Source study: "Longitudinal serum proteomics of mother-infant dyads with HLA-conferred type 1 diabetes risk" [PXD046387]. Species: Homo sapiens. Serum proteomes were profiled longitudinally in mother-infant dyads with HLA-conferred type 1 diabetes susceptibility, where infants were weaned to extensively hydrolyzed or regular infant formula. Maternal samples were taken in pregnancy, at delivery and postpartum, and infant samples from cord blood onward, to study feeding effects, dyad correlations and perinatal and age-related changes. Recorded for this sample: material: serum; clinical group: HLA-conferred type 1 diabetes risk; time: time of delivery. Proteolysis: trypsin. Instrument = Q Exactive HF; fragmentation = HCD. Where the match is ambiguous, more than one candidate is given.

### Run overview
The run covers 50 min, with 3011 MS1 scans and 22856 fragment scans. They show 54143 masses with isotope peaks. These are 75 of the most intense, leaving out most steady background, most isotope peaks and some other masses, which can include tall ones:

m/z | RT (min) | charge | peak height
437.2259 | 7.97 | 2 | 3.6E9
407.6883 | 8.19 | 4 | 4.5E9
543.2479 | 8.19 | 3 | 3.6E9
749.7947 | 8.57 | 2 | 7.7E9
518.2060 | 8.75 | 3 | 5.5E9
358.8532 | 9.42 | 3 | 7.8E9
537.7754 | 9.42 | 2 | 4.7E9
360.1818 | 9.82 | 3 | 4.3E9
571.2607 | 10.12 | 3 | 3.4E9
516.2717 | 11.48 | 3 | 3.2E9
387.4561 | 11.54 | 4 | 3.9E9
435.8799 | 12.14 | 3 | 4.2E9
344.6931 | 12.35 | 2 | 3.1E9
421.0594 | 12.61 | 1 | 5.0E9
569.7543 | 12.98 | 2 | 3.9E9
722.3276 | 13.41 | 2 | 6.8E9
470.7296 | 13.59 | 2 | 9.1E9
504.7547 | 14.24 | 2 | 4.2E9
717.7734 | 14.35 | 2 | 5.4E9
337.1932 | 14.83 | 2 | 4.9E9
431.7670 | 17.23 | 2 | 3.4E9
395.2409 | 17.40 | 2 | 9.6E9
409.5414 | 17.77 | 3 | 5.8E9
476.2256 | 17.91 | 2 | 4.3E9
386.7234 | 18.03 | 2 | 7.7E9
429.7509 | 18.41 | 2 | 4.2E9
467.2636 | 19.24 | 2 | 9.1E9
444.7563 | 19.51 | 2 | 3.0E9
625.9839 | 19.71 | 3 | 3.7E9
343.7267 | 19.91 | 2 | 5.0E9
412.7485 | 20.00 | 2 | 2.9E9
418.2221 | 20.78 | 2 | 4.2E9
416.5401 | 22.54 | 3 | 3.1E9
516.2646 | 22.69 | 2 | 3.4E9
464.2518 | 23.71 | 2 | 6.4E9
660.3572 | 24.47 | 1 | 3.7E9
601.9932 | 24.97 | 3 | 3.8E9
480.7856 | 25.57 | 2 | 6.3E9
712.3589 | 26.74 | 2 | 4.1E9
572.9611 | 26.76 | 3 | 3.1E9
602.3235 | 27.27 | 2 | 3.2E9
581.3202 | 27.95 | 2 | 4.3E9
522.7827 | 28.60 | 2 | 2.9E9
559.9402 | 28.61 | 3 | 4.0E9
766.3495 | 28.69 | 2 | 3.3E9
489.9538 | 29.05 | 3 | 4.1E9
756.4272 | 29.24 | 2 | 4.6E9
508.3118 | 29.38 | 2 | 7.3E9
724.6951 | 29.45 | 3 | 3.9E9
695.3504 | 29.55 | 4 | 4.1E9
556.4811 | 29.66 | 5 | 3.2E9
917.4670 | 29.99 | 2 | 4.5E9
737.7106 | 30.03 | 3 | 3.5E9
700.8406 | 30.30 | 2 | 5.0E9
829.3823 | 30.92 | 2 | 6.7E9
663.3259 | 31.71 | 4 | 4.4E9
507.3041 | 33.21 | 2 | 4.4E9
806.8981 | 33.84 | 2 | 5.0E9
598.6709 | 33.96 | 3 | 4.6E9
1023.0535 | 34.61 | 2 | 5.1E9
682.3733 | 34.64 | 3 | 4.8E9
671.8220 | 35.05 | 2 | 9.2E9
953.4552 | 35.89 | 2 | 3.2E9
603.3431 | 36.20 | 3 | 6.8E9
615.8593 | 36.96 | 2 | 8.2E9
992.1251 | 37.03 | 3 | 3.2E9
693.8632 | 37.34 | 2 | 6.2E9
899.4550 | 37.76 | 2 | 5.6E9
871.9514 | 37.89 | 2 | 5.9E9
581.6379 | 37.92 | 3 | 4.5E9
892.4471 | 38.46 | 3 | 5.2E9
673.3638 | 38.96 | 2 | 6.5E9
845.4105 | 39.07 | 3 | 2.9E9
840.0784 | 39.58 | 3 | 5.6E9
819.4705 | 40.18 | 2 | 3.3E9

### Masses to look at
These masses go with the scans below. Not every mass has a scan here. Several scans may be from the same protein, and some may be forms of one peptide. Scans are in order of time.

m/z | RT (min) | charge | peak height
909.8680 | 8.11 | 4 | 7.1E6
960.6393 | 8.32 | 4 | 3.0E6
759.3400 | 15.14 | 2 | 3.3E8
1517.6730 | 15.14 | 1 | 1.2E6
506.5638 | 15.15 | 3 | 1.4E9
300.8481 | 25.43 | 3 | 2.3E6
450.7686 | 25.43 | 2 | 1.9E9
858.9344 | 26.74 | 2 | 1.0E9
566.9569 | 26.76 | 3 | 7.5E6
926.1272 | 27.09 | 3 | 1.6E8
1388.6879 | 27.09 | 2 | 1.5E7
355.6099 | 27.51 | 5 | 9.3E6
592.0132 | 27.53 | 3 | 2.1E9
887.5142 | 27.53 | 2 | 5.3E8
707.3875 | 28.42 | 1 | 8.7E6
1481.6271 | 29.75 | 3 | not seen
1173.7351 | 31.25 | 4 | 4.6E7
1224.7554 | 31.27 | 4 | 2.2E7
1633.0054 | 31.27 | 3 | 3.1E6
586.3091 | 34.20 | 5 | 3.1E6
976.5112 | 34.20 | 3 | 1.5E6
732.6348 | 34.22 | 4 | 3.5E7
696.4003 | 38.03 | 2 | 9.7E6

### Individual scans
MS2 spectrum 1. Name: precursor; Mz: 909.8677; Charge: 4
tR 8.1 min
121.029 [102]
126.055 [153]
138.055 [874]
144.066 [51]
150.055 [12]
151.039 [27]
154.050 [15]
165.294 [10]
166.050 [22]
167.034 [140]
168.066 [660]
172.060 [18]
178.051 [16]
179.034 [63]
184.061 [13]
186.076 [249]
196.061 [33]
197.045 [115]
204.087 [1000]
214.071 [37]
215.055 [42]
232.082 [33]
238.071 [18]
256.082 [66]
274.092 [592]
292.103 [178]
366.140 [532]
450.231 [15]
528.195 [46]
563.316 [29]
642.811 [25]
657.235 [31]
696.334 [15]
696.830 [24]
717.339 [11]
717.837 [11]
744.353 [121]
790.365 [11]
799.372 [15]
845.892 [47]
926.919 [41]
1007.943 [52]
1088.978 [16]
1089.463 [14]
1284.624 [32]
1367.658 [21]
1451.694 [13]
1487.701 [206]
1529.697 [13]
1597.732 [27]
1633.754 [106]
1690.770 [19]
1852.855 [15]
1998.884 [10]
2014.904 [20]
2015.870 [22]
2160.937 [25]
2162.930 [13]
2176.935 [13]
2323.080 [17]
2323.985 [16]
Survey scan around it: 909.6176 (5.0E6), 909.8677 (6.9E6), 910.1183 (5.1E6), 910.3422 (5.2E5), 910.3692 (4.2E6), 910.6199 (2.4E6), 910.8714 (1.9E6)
Top hit: YKN[Glycan:HexNAc4Hex5Fuc1NeuAc2]NSDISSTR at M+1
Posterior probability: 90%
Alternative assignments: none found
Protein: Immunoglobulin heavy constant mu (IGHM, P01871)
Ions assigned:
204.087 HexNAc oxonium
138.055 HexNAc fragment oxonium
168.066 HexNAc-2H2O oxonium
274.092 NeuAc-H2O oxonium
366.140 HexHexNAc oxonium
186.076 HexNAc-H2O oxonium
1487.701 Y1
292.103 NeuAc oxonium
744.353 Y1^2
1633.754 Y1+Fuc
1007.943 Y4^2
144.066 HexNAc fragment oxonium
845.892 Y2^2
528.195 Hex2HexNAc oxonium
926.919 Y3^2
1284.624 Y0
657.235 HexHexNAcNeuAc oxonium
563.316 y5
642.811 Y0^2
2014.904 Y4
1690.770 Y2
1088.978 Y5^2
450.231 y4
1852.855 Y3
2176.935 Y5

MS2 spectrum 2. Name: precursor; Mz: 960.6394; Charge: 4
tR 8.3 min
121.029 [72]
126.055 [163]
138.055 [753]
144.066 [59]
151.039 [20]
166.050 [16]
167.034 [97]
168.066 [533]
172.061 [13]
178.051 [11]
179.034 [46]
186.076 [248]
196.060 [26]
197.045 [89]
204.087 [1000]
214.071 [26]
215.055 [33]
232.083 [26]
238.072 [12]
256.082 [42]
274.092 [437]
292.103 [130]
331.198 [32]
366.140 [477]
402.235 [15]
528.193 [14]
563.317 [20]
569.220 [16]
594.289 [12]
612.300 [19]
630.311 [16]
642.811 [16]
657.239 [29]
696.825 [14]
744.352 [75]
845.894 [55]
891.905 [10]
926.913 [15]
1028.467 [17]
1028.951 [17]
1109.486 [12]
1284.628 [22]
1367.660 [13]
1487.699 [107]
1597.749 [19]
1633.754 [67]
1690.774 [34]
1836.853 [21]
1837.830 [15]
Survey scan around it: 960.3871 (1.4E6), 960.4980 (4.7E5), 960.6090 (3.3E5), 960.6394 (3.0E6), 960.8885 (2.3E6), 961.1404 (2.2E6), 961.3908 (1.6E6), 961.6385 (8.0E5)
Top hit: no reliable match

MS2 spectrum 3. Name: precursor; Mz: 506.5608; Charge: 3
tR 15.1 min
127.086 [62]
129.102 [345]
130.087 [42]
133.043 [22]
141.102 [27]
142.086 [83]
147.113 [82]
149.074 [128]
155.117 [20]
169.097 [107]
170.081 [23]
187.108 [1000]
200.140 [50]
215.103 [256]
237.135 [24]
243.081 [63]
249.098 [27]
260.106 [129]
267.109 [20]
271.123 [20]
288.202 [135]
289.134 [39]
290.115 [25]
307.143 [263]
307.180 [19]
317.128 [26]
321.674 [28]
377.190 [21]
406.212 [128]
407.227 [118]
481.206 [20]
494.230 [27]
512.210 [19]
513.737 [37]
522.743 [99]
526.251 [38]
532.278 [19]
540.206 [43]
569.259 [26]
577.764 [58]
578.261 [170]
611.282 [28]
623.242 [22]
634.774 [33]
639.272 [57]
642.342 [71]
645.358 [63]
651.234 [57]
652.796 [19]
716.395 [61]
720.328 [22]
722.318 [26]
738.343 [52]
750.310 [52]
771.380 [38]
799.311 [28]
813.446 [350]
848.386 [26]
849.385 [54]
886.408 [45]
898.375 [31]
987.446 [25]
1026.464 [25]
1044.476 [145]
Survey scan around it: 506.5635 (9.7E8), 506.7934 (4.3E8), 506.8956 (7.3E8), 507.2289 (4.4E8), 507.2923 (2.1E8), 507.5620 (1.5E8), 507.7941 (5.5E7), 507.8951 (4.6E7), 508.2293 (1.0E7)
Top hit: DVMQGTDEHVVC[Carbamidomethyl]K
Posterior probability: 99%
Alternative assignments: none found
Protein: Immunoglobulin heavy constant mu (IGHM, P01871)
Ions assigned:
187.108 a2
129.102 y1-H2O
307.143 y2
215.103 b2
578.261 y10-NH3^2
1044.476 y9
260.106 MQ internal
406.212 y3
522.743 y9^2
147.113 y1
642.342 y5
577.764 y10-H2O^2
886.408 y7
130.087 y1-NH3
289.134 y2-H2O
771.380 y6
513.737 y9-H2O^2
321.674 y5^2
249.098 EH-H2O internal
494.230 y8^2
317.128 MQG internal
290.115 y2-NH3
1026.464 y9-H2O
237.135 HV internal
133.043 imm(C(cam))
377.190 y6-H2O^2
481.206 DEHV internal
267.109 EH internal

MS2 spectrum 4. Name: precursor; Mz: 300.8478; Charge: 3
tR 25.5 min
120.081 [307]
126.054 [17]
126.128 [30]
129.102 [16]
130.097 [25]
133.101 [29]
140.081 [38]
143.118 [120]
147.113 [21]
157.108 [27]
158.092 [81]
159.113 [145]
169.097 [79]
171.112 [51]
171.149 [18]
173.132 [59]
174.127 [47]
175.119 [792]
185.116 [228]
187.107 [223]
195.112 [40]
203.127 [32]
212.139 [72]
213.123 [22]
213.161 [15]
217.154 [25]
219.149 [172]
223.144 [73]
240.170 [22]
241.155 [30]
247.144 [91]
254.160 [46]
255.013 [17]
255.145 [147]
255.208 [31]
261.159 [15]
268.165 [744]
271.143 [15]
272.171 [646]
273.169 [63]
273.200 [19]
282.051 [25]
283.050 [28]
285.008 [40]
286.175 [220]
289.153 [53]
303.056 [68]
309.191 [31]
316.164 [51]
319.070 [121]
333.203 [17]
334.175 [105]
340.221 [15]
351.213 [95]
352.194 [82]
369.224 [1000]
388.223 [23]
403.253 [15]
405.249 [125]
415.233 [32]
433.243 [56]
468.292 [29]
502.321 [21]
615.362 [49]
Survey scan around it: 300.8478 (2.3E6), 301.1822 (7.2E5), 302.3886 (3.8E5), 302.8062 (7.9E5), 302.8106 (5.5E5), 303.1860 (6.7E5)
Top hit: VSVFVPPR
Posterior probability: 99%
Alternative assignments: none found
Protein: Immunoglobulin heavy constant mu (IGHM, P01871) (or a close relative)
Ions assigned:
369.224 y3
175.119 y1
268.165 b3-H2O
272.171 y2
120.081 imm(F)
185.116 y3^2
187.107 b2
286.175 b3
219.149 VF-CO internal
255.145 y2-NH3
159.113 a2
405.249 a4
334.175 SVF internal
351.213 y3-H2O
247.144 VF internal
352.194 y3-NH3
158.092 y1-NH3
169.097 b2-H2O
433.243 b4
316.164 SVF-H2O internal
615.362 y5
254.160 y2-H2O
195.112 PP internal
415.233 b4-H2O
468.292 y4
157.108 y1-H2O

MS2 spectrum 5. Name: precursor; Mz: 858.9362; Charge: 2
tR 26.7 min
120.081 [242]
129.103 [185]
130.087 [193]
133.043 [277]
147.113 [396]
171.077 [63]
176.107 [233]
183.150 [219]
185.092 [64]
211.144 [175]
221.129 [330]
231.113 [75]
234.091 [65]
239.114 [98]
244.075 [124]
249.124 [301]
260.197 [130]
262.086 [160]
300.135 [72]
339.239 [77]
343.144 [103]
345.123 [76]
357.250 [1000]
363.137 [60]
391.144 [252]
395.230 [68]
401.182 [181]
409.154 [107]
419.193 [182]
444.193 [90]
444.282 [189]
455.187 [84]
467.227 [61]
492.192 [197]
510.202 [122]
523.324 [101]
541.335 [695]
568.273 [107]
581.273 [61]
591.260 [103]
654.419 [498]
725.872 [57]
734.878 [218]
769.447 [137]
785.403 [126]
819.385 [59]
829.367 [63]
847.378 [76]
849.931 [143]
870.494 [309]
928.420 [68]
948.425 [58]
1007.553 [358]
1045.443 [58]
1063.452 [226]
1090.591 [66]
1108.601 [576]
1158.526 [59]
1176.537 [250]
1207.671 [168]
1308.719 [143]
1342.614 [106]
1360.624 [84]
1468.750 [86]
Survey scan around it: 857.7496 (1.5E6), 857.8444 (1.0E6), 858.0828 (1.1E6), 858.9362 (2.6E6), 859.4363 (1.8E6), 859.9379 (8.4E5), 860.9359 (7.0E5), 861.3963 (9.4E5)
Top hit: FTC[Carbamidomethyl]TVTHTDLPSPLK
Posterior probability: 99%
Alternative assignments: none found
Protein: Immunoglobulin heavy constant mu (IGHM, P01871) (or a close relative)
Ions assigned:
357.250 y3
541.335 y5
1108.601 y10
654.419 y6
147.113 y1
1007.553 y9
221.129 a2
870.494 y8
249.124 b2
133.043 imm(C(cam))
391.144 b3-H2O
1176.537 b10
120.081 imm(F)
1063.452 b9
183.150 LP-CO internal
734.878 y13^2
492.192 b4-H2O
130.087 y1-NH3
444.282 y4
129.103 y1-H2O
211.144 LP internal
1207.671 y11
262.086 TC[Carbamidomethyl] internal
1308.719 y12
849.931 p-H2O^2
769.447 y7
260.197 y2
785.403 y14^2
244.075 TC[Carbamidomethyl]-H2O internal
510.202 b4
409.154 b3
1342.614 b12-H2O
591.260 b5-H2O
523.324 y5-H2O
239.114 TH internal
1468.750 y13
1360.624 b12
455.187 THTD internal
339.239 y3-H2O
847.378 b7
231.113 b2-H2O
395.230 LPSP internal
1090.591 y10-H2O
234.091 TC[Carbamidomethyl]-CO internal
185.092 PS internal
829.367 b7-H2O
467.227 HTDL internal
1158.526 b10-H2O
819.385 a7
1045.443 b9-H2O
948.425 b8
725.872 y13-H2O^2

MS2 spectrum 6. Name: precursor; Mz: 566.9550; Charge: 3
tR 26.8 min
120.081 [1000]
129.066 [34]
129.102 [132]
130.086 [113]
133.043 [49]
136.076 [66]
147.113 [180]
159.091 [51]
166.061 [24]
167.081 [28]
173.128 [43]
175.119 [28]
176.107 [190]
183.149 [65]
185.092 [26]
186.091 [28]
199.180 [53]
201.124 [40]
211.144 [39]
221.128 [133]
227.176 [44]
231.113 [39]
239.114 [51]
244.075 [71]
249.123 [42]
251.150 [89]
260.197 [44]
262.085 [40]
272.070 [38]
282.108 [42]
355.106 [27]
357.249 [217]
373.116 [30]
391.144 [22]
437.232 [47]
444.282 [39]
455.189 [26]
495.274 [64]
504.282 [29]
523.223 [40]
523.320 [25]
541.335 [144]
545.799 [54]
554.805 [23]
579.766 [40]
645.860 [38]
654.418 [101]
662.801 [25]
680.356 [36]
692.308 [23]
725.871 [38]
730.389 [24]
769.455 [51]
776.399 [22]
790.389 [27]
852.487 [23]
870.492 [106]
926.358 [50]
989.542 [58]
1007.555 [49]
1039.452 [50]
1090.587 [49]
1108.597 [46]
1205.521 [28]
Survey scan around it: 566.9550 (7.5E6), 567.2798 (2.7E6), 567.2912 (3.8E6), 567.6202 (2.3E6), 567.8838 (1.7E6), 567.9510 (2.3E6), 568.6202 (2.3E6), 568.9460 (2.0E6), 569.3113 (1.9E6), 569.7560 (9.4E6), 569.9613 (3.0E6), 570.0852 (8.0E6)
Top hit: FTC[Carbamidomethyl]T[Dehydrated]VTHTDLPSPLK
Posterior probability: 45%
Alternative assignments: FTC[Carbamidomethyl]TVT[Dehydrated]HTDLPSPLK (confidence 40%); another sequence or form (confidence 15%)
The doubt is over which residue is modified.
Protein: Immunoglobulin heavy constant mu (IGHM, P01871) (or a close relative)
Ions assigned for the first candidate:
120.081 imm(F)
357.249 y3
147.113 y1
541.335 y5
221.128 a2
129.102 y1-H2O
130.086 y1-NH3
870.492 y8
654.418 y6
244.075 C[Carbamidomethyl]T[Dehydrated] internal
183.149 LP-CO internal
495.274 y9-H2O^2
989.542 y9-H2O
545.799 y10-H2O^2
769.455 y7
239.114 TH internal
133.043 imm(C(cam))
1090.587 y10-H2O
1007.555 y9
1108.597 y10
260.197 y2
173.128 VT-CO internal
249.123 b2
262.085 TC[Carbamidomethyl] internal
523.223 b9^2
201.124 VT internal
579.766 b10^2
444.282 y4
231.113 b2-H2O
211.144 LP internal
725.871 y13^2
645.860 y12^2
504.282 y9^2
167.081 PS-H2O internal
185.092 PS internal
455.189 THTD internal
662.801 b12-H2O^2
523.320 y5-H2O
692.308 b6
554.805 y10^2
852.487 y8-H2O
776.399 y14^2
391.144 b3-H2O

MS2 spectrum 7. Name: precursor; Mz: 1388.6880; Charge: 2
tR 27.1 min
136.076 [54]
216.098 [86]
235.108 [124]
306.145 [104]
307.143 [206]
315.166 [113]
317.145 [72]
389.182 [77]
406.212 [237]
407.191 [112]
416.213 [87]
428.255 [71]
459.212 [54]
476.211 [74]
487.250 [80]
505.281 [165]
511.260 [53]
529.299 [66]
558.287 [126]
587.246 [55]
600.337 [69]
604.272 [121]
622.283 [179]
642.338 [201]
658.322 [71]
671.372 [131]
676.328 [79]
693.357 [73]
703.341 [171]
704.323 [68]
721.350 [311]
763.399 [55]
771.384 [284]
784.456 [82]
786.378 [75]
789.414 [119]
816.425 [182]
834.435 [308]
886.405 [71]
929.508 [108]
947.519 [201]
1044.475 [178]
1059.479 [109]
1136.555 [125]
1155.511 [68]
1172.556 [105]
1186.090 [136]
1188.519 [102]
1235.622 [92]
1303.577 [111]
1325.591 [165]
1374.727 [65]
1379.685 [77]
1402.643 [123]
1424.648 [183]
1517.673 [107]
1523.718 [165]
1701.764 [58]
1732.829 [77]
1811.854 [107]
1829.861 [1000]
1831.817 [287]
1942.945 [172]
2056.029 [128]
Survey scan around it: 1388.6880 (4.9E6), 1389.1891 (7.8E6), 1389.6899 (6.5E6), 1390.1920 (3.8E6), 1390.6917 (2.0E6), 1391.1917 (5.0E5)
Relative to scan 3, the neutral mass is about 1258.70 Da heavier. Shared peaks include scan 3's y2, y3, y5, y6, y7 and y9.
Top hit: YAATSQVLLPSKDVMQGTDEHVVC[Carbamidomethyl]K
Posterior probability: 99%
Alternative assignments: none found
Protein: Immunoglobulin heavy constant mu (IGHM, P01871)
Ions assigned:
1829.861 y16
721.350 b7
834.435 b8
771.384 y6
406.212 y3
307.143 y2
642.338 y5
947.519 b9
816.425 b8-H2O
622.283 b6
1044.475 y9
1942.945 y17
703.341 b7-H2O
505.281 y4
1186.090 b22^2
2056.029 y18
1136.555 b21^2
235.108 b2
1402.643 y12
604.272 b6-H2O
315.166 SQV internal
407.191 b4
1303.577 y11
929.508 b9-H2O
1517.673 y13
1811.854 y16-H2O
306.145 b3
1235.622 b23^2
416.213 TSQV internal
216.098 SQ internal
389.182 b4-H2O
1379.685 p-H2O^2
476.211 b5-H2O
693.357 a7
317.145 TSQ internal
658.322 PSKDVM internal
886.405 y7
704.323 b7-NH3
1155.511 y10-NH3
1374.727 b13
136.076 imm(Y)

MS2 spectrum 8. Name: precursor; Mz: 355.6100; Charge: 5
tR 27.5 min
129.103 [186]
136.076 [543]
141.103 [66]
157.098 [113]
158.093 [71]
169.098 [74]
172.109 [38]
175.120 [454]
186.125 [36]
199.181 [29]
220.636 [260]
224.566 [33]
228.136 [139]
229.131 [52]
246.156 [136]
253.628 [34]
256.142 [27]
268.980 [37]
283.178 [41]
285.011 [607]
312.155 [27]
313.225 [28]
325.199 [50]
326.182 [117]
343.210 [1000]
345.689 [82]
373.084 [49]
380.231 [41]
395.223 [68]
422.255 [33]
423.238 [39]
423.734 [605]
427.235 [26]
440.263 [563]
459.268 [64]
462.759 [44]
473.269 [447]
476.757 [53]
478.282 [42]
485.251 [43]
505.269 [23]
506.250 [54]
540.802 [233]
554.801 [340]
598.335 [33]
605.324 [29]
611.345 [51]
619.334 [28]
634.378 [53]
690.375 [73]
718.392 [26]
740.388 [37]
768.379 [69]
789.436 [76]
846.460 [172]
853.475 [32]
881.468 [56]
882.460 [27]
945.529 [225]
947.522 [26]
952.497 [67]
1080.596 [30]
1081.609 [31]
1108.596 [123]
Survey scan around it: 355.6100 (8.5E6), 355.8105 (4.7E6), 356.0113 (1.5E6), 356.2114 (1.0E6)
Top hit: GVALHRPDVYLLPPAR
Posterior probability: 99%
Alternative assignments: none found
Protein: Immunoglobulin heavy constant mu (IGHM, P01871) (or a close relative)
Ions assigned:
343.210 y3
423.734 b8^2
440.263 y4
136.076 imm(Y)
175.120 y1
473.269 b9^2
554.801 b10^2
220.636 y4^2
945.529 b9
129.103 a2
846.460 b8
228.136 b3
246.156 y2
1108.596 b10
326.182 y3-NH3
157.098 b2
169.098 PA internal
158.093 y1-NH3
141.103 PA-CO internal
506.250 HRPD internal
634.378 b6
229.131 y2-NH3
611.345 b11^2
325.199 y3-H2O
478.282 b5
423.238 y4-NH3
172.109 y3^2
422.255 y4-H2O
1081.609 a10 iso1
1080.596 a10
312.155 PDV internal

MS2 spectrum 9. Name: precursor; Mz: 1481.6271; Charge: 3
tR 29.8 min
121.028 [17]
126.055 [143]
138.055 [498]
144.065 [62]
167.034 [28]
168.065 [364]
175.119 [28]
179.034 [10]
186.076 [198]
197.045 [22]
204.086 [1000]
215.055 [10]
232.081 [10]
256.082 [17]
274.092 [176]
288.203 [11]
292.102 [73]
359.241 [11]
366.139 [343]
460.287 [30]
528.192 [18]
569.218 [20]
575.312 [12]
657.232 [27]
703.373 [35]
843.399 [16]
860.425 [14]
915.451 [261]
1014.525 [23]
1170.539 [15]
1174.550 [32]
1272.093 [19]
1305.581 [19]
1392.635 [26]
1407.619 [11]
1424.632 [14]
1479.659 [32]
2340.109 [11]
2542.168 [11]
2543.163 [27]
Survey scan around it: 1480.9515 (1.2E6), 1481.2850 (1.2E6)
Top hit: none found

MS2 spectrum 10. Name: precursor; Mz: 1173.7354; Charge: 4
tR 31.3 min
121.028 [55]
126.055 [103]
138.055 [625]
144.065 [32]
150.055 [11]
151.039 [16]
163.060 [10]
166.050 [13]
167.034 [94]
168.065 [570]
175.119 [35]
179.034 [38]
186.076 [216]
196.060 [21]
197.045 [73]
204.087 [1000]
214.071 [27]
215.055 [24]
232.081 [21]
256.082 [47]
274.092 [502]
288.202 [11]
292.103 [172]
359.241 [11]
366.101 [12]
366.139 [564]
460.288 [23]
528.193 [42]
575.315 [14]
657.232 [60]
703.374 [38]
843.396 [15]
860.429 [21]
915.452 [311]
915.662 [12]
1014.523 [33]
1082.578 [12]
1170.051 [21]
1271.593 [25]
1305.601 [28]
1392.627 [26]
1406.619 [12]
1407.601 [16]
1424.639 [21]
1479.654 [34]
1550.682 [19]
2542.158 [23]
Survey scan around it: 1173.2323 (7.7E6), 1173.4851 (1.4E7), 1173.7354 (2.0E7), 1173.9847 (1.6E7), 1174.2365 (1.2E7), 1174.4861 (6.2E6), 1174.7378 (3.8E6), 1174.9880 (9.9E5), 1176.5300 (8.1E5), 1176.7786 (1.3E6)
Top hit: GLTFQQNASSMC[Carbamidomethyl]VPDQDTAIR plus an N-glycan near 2353 Da; its composition is open
Posterior probability: 90%
Alternative assignments: none found
Protein: Immunoglobulin heavy constant mu (IGHM, P01871) (or a close relative)
Ions assigned:
204.087 HexNAc oxonium
138.055 HexNAc fragment oxonium
168.065 HexNAc-2H2O oxonium
366.139 HexHexNAc oxonium
915.452 y8
186.076 HexNAc-H2O oxonium
528.193 Hex2HexNAc oxonium
703.374 y6
175.119 y1
1479.654 y13
1014.523 y9
144.065 HexNAc fragment oxonium
1305.601 y11
1392.627 y12
1271.593 Y1^2
460.288 y4
2542.158 Y1
1170.051 Y0^2
1424.639 b13
860.429 b8
1550.682 y14
1407.601 b13-NH3
843.396 b8-NH3
575.315 y5
1406.619 b13-H2O
359.241 y3
288.202 y2

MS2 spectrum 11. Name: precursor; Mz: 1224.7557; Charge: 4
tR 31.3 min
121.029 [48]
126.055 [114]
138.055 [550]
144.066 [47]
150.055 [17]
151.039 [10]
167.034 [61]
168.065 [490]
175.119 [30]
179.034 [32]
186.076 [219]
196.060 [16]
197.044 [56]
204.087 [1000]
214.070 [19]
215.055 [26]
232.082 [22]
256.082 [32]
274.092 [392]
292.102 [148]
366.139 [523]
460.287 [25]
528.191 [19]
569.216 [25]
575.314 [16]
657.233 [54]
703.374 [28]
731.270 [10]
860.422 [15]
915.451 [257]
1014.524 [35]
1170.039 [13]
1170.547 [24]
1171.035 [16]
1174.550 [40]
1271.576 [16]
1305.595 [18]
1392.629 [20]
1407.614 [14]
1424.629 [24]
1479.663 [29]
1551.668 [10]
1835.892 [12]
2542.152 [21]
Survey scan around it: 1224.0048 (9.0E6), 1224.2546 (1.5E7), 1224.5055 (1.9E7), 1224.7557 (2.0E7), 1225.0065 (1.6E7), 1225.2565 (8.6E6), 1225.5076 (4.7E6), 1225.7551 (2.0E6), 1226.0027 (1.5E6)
Top hit: GLTFQQNASSMC[Carbamidomethyl]VPDQDTAIR carrying about 2556 Da of N-glycan of unsettled composition, taking the precursor as the M+1 isotope peak
Posterior probability: 90%
Alternative assignments: none found
Protein: Immunoglobulin heavy constant mu (IGHM, P01871) (or a close relative)
Ions assigned:
204.087 HexNAc oxonium
138.055 HexNAc fragment oxonium
366.139 HexHexNAc oxonium
168.065 HexNAc-2H2O oxonium
915.451 y8
186.076 HexNAc-H2O oxonium
144.066 HexNAc fragment oxonium
1174.550 y10
1014.524 y9
175.119 y1
1479.663 y13
703.374 y6
460.287 y4
1424.629 b13
1170.547 Y0^2 iso1
2542.152 Y1
1392.629 y12
528.191 Hex2HexNAc oxonium
1305.595 y11
1271.576 Y1^2
575.314 y5
860.422 b8
1407.614 b13-NH3
1170.039 Y0^2

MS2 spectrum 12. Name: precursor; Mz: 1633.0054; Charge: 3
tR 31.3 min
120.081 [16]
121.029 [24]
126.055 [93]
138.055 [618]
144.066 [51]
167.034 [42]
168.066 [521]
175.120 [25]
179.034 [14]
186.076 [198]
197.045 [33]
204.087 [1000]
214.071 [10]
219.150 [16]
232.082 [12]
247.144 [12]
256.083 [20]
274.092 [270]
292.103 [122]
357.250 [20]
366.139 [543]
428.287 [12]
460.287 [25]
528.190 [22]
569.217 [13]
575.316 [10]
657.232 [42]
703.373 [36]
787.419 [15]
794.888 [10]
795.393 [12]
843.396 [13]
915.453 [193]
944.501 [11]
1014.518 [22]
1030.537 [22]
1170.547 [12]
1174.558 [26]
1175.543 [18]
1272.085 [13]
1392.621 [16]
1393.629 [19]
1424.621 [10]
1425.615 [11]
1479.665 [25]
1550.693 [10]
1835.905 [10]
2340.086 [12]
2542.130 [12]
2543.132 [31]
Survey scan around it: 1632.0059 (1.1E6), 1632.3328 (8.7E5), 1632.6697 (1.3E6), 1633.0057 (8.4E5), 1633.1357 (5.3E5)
Top hit: none found

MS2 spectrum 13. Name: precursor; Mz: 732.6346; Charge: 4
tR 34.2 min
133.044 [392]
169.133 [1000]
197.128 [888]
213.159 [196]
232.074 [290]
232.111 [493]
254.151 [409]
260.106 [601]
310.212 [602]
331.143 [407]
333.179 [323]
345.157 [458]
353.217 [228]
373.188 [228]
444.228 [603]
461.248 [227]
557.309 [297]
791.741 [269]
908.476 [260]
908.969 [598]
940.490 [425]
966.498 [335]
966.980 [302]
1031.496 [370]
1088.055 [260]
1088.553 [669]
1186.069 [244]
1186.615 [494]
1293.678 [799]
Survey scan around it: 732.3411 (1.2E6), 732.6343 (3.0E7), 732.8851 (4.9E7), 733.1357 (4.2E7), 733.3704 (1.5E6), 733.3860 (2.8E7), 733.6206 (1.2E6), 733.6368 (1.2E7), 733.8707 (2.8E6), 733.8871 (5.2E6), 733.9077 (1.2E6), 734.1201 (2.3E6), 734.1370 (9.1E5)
Top hit: IAC[Carbamidomethyl]VLPVLMDGIQSHPQKPFYTVGEK
Posterior probability: 90%
Alternative assignments: none found
Protein: Complement component C7 (C7, P10643)
Ions assigned:
1293.678 y11
444.228 b4
310.212 VLP internal
345.157 b3
940.490 y8
331.143 AC[Carbamidomethyl]V internal
133.044 imm(C(cam))
1031.496 y18^2
333.179 y3
557.309 b5
908.476 y16^2
1088.055 y19^2
373.188 C[Carbamidomethyl]VL internal

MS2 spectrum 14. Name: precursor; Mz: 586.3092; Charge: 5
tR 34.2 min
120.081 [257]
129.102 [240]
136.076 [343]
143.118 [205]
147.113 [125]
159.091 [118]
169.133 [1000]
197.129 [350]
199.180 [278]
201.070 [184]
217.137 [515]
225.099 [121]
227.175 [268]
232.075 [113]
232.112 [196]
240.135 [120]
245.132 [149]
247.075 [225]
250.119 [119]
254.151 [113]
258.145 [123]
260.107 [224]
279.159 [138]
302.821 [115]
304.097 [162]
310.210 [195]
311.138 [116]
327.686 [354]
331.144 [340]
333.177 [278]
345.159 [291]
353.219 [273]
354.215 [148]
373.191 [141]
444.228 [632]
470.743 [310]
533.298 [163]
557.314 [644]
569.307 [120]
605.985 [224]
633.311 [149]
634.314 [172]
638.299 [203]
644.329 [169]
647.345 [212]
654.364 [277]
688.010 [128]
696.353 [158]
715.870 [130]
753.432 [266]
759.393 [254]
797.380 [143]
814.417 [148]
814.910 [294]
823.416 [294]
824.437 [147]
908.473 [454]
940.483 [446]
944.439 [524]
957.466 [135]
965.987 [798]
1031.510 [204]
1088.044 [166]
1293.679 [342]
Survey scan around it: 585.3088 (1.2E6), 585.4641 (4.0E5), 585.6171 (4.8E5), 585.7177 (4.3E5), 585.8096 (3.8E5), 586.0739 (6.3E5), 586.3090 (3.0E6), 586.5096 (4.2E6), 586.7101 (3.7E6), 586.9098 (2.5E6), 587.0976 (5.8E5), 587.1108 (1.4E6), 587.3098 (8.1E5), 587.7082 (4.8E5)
The same neutral mass as scan 13, in a different charge state and at about the same time. Shared peaks include scan 13's b4, b5, y3, y8, y11, y16^2, y18^2 and y19^2.
Top hit: IAC[Carbamidomethyl]VLPVLMDGIQSHPQKPFYTVGEK
Posterior probability: 99%
Alternative assignments: none found
Protein: Complement component C7 (C7, P10643)
Ions assigned:
169.133 PV-CO internal
965.987 y17^2
557.314 b5
444.228 b4
217.137 LM-CO internal
908.473 y16^2
940.483 y8
197.129 PV internal
136.076 imm(Y)
1293.679 y11
331.144 AC[Carbamidomethyl]V internal
470.743 y8^2
814.910 y14-NH3^2
823.416 y14^2
345.159 b3
333.177 y3
654.364 b6
753.432 b7
120.081 imm(F)
759.393 y13^2
129.102 y1-H2O
247.075 MD internal
260.107 C[Carbamidomethyl]V internal
605.985 y16^3
647.345 y11^2
1031.510 y18^2
232.112 C[Carbamidomethyl]V-CO internal
310.210 VLP internal
644.329 y17^3
1088.044 y19^2
533.298 y5
304.097 MDG internal
696.353 y6
245.132 LM internal
814.417 y14-H2O^2
354.215 PQK internal
373.191 C[Carbamidomethyl]VL internal
957.466 y17-NH3^2
715.870 y12^2
688.010 y18^3
147.113 y1
258.145 y2-H2O
225.099 SH internal
311.138 FY internal
232.075 AC[Carbamidomethyl] internal

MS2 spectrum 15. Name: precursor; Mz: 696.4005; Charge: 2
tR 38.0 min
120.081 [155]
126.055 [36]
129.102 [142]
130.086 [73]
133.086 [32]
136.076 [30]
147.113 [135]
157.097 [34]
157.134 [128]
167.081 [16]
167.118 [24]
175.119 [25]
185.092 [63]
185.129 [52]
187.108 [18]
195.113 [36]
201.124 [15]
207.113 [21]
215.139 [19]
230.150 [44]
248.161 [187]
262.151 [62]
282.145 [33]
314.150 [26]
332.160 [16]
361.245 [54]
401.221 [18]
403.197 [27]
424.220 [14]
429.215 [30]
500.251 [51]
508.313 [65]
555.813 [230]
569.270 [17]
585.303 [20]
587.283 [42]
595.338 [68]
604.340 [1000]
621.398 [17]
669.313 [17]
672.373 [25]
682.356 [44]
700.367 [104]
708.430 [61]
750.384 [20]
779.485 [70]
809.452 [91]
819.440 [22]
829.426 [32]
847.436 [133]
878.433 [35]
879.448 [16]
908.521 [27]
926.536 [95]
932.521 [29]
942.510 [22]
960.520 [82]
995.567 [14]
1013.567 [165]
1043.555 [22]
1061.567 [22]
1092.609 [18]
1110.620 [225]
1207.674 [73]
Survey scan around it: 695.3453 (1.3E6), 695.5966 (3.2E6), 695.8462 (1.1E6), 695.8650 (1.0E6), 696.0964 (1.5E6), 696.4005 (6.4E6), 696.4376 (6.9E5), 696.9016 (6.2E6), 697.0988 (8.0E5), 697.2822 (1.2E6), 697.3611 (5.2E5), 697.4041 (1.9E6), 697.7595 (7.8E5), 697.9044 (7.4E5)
Top hit: AIPPSFASIFLTK
Posterior probability: 99%
Alternative assignments: none found
Protein: Immunoglobulin heavy constant mu (IGHM, P01871) (or a close relative)
Ions assigned:
604.340 y11^2
555.813 y10^2
1110.620 y10
248.161 y2
1013.567 y9
120.081 imm(F)
129.102 y1-H2O
147.113 y1
157.134 a2
926.536 y8
130.086 y1-NH3
1207.674 y11
595.338 y11-H2O^2
508.313 y4
185.092 PS internal
708.430 y6
361.245 y3
185.129 b2
500.251 PPSFA internal
230.150 y2-H2O
587.283 PPSFAS internal
195.113 PP internal
157.097 PS-CO internal
282.145 PPS internal
429.215 PPSF internal
403.197 PSFA internal
908.521 y8-H2O
314.150 PSF-H2O internal
167.118 b2-H2O
215.139 LT internal
1092.609 y10-H2O
621.398 y5
332.160 PSF internal
167.081 PS-H2O internal
201.124 SI internal

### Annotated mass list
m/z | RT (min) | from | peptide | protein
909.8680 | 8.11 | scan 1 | YKN[Glycan:HexNAc4Hex5Fuc1NeuAc2]NSDISSTR at M+1 | IGHM
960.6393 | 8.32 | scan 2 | unlabelled | -
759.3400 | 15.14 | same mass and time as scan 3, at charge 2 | DVMQGTDEHVVC[Carbamidomethyl]K | IGHM
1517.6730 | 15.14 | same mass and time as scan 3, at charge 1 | DVMQGTDEHVVC[Carbamidomethyl]K | IGHM
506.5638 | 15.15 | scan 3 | DVMQGTDEHVVC[Carbamidomethyl]K | IGHM
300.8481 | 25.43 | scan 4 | VSVFVPPR | IGHM (or a close relative)
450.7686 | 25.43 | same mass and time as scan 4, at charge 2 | VSVFVPPR | IGHM (or a close relative)
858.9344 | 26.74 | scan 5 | FTC[Carbamidomethyl]TVTHTDLPSPLK | IGHM (or a close relative)
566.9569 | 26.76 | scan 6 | FTC[Carbamidomethyl]T[Dehydrated]VTHTDLPSPLK (site uncertain) | IGHM (or a close relative)
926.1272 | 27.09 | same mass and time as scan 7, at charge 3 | YAATSQVLLPSKDVMQGTDEHVVC[Carbamidomethyl]K | IGHM
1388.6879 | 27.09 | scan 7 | YAATSQVLLPSKDVMQGTDEHVVC[Carbamidomethyl]K | IGHM
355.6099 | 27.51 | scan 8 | GVALHRPDVYLLPPAR | IGHM (or a close relative)
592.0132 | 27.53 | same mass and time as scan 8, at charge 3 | GVALHRPDVYLLPPAR | IGHM (or a close relative)
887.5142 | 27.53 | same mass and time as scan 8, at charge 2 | GVALHRPDVYLLPPAR | IGHM (or a close relative)
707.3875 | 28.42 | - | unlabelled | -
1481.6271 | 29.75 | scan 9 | unlabelled | -
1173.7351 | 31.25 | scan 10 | GLTFQQNASSMC[Carbamidomethyl]VPDQDTAIR, glycosylated (about 2353 Da of glycan, composition uncertain) | IGHM (or a close relative)
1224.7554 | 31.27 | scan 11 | GLTFQQNASSMC[Carbamidomethyl]VPDQDTAIR, glycosylated (about 2556 Da of glycan, composition uncertain), taking the precursor as the M+1 isotope peak | IGHM (or a close relative)
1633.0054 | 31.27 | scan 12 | unlabelled | -
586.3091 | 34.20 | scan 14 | IAC[Carbamidomethyl]VLPVLMDGIQSHPQKPFYTVGEK | C7
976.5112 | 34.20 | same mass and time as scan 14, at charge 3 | IAC[Carbamidomethyl]VLPVLMDGIQSHPQKPFYTVGEK | C7
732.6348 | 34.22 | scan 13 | IAC[Carbamidomethyl]VLPVLMDGIQSHPQKPFYTVGEK | C7
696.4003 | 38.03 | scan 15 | AIPPSFASIFLTK | IGHM (or a close relative)

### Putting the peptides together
- Scans 1, 3, 4, 5, 6, 7, 8, 10, 11 and 15: 8 peptides of Immunoglobulin heavy constant mu (IGHM, P01871). These scans cover residues 44-54, 65-89, 113-120, 203-223, 226-238, 301-315 and 323-338 of its 474 residues. 5 of the peptides could also come from a close relative.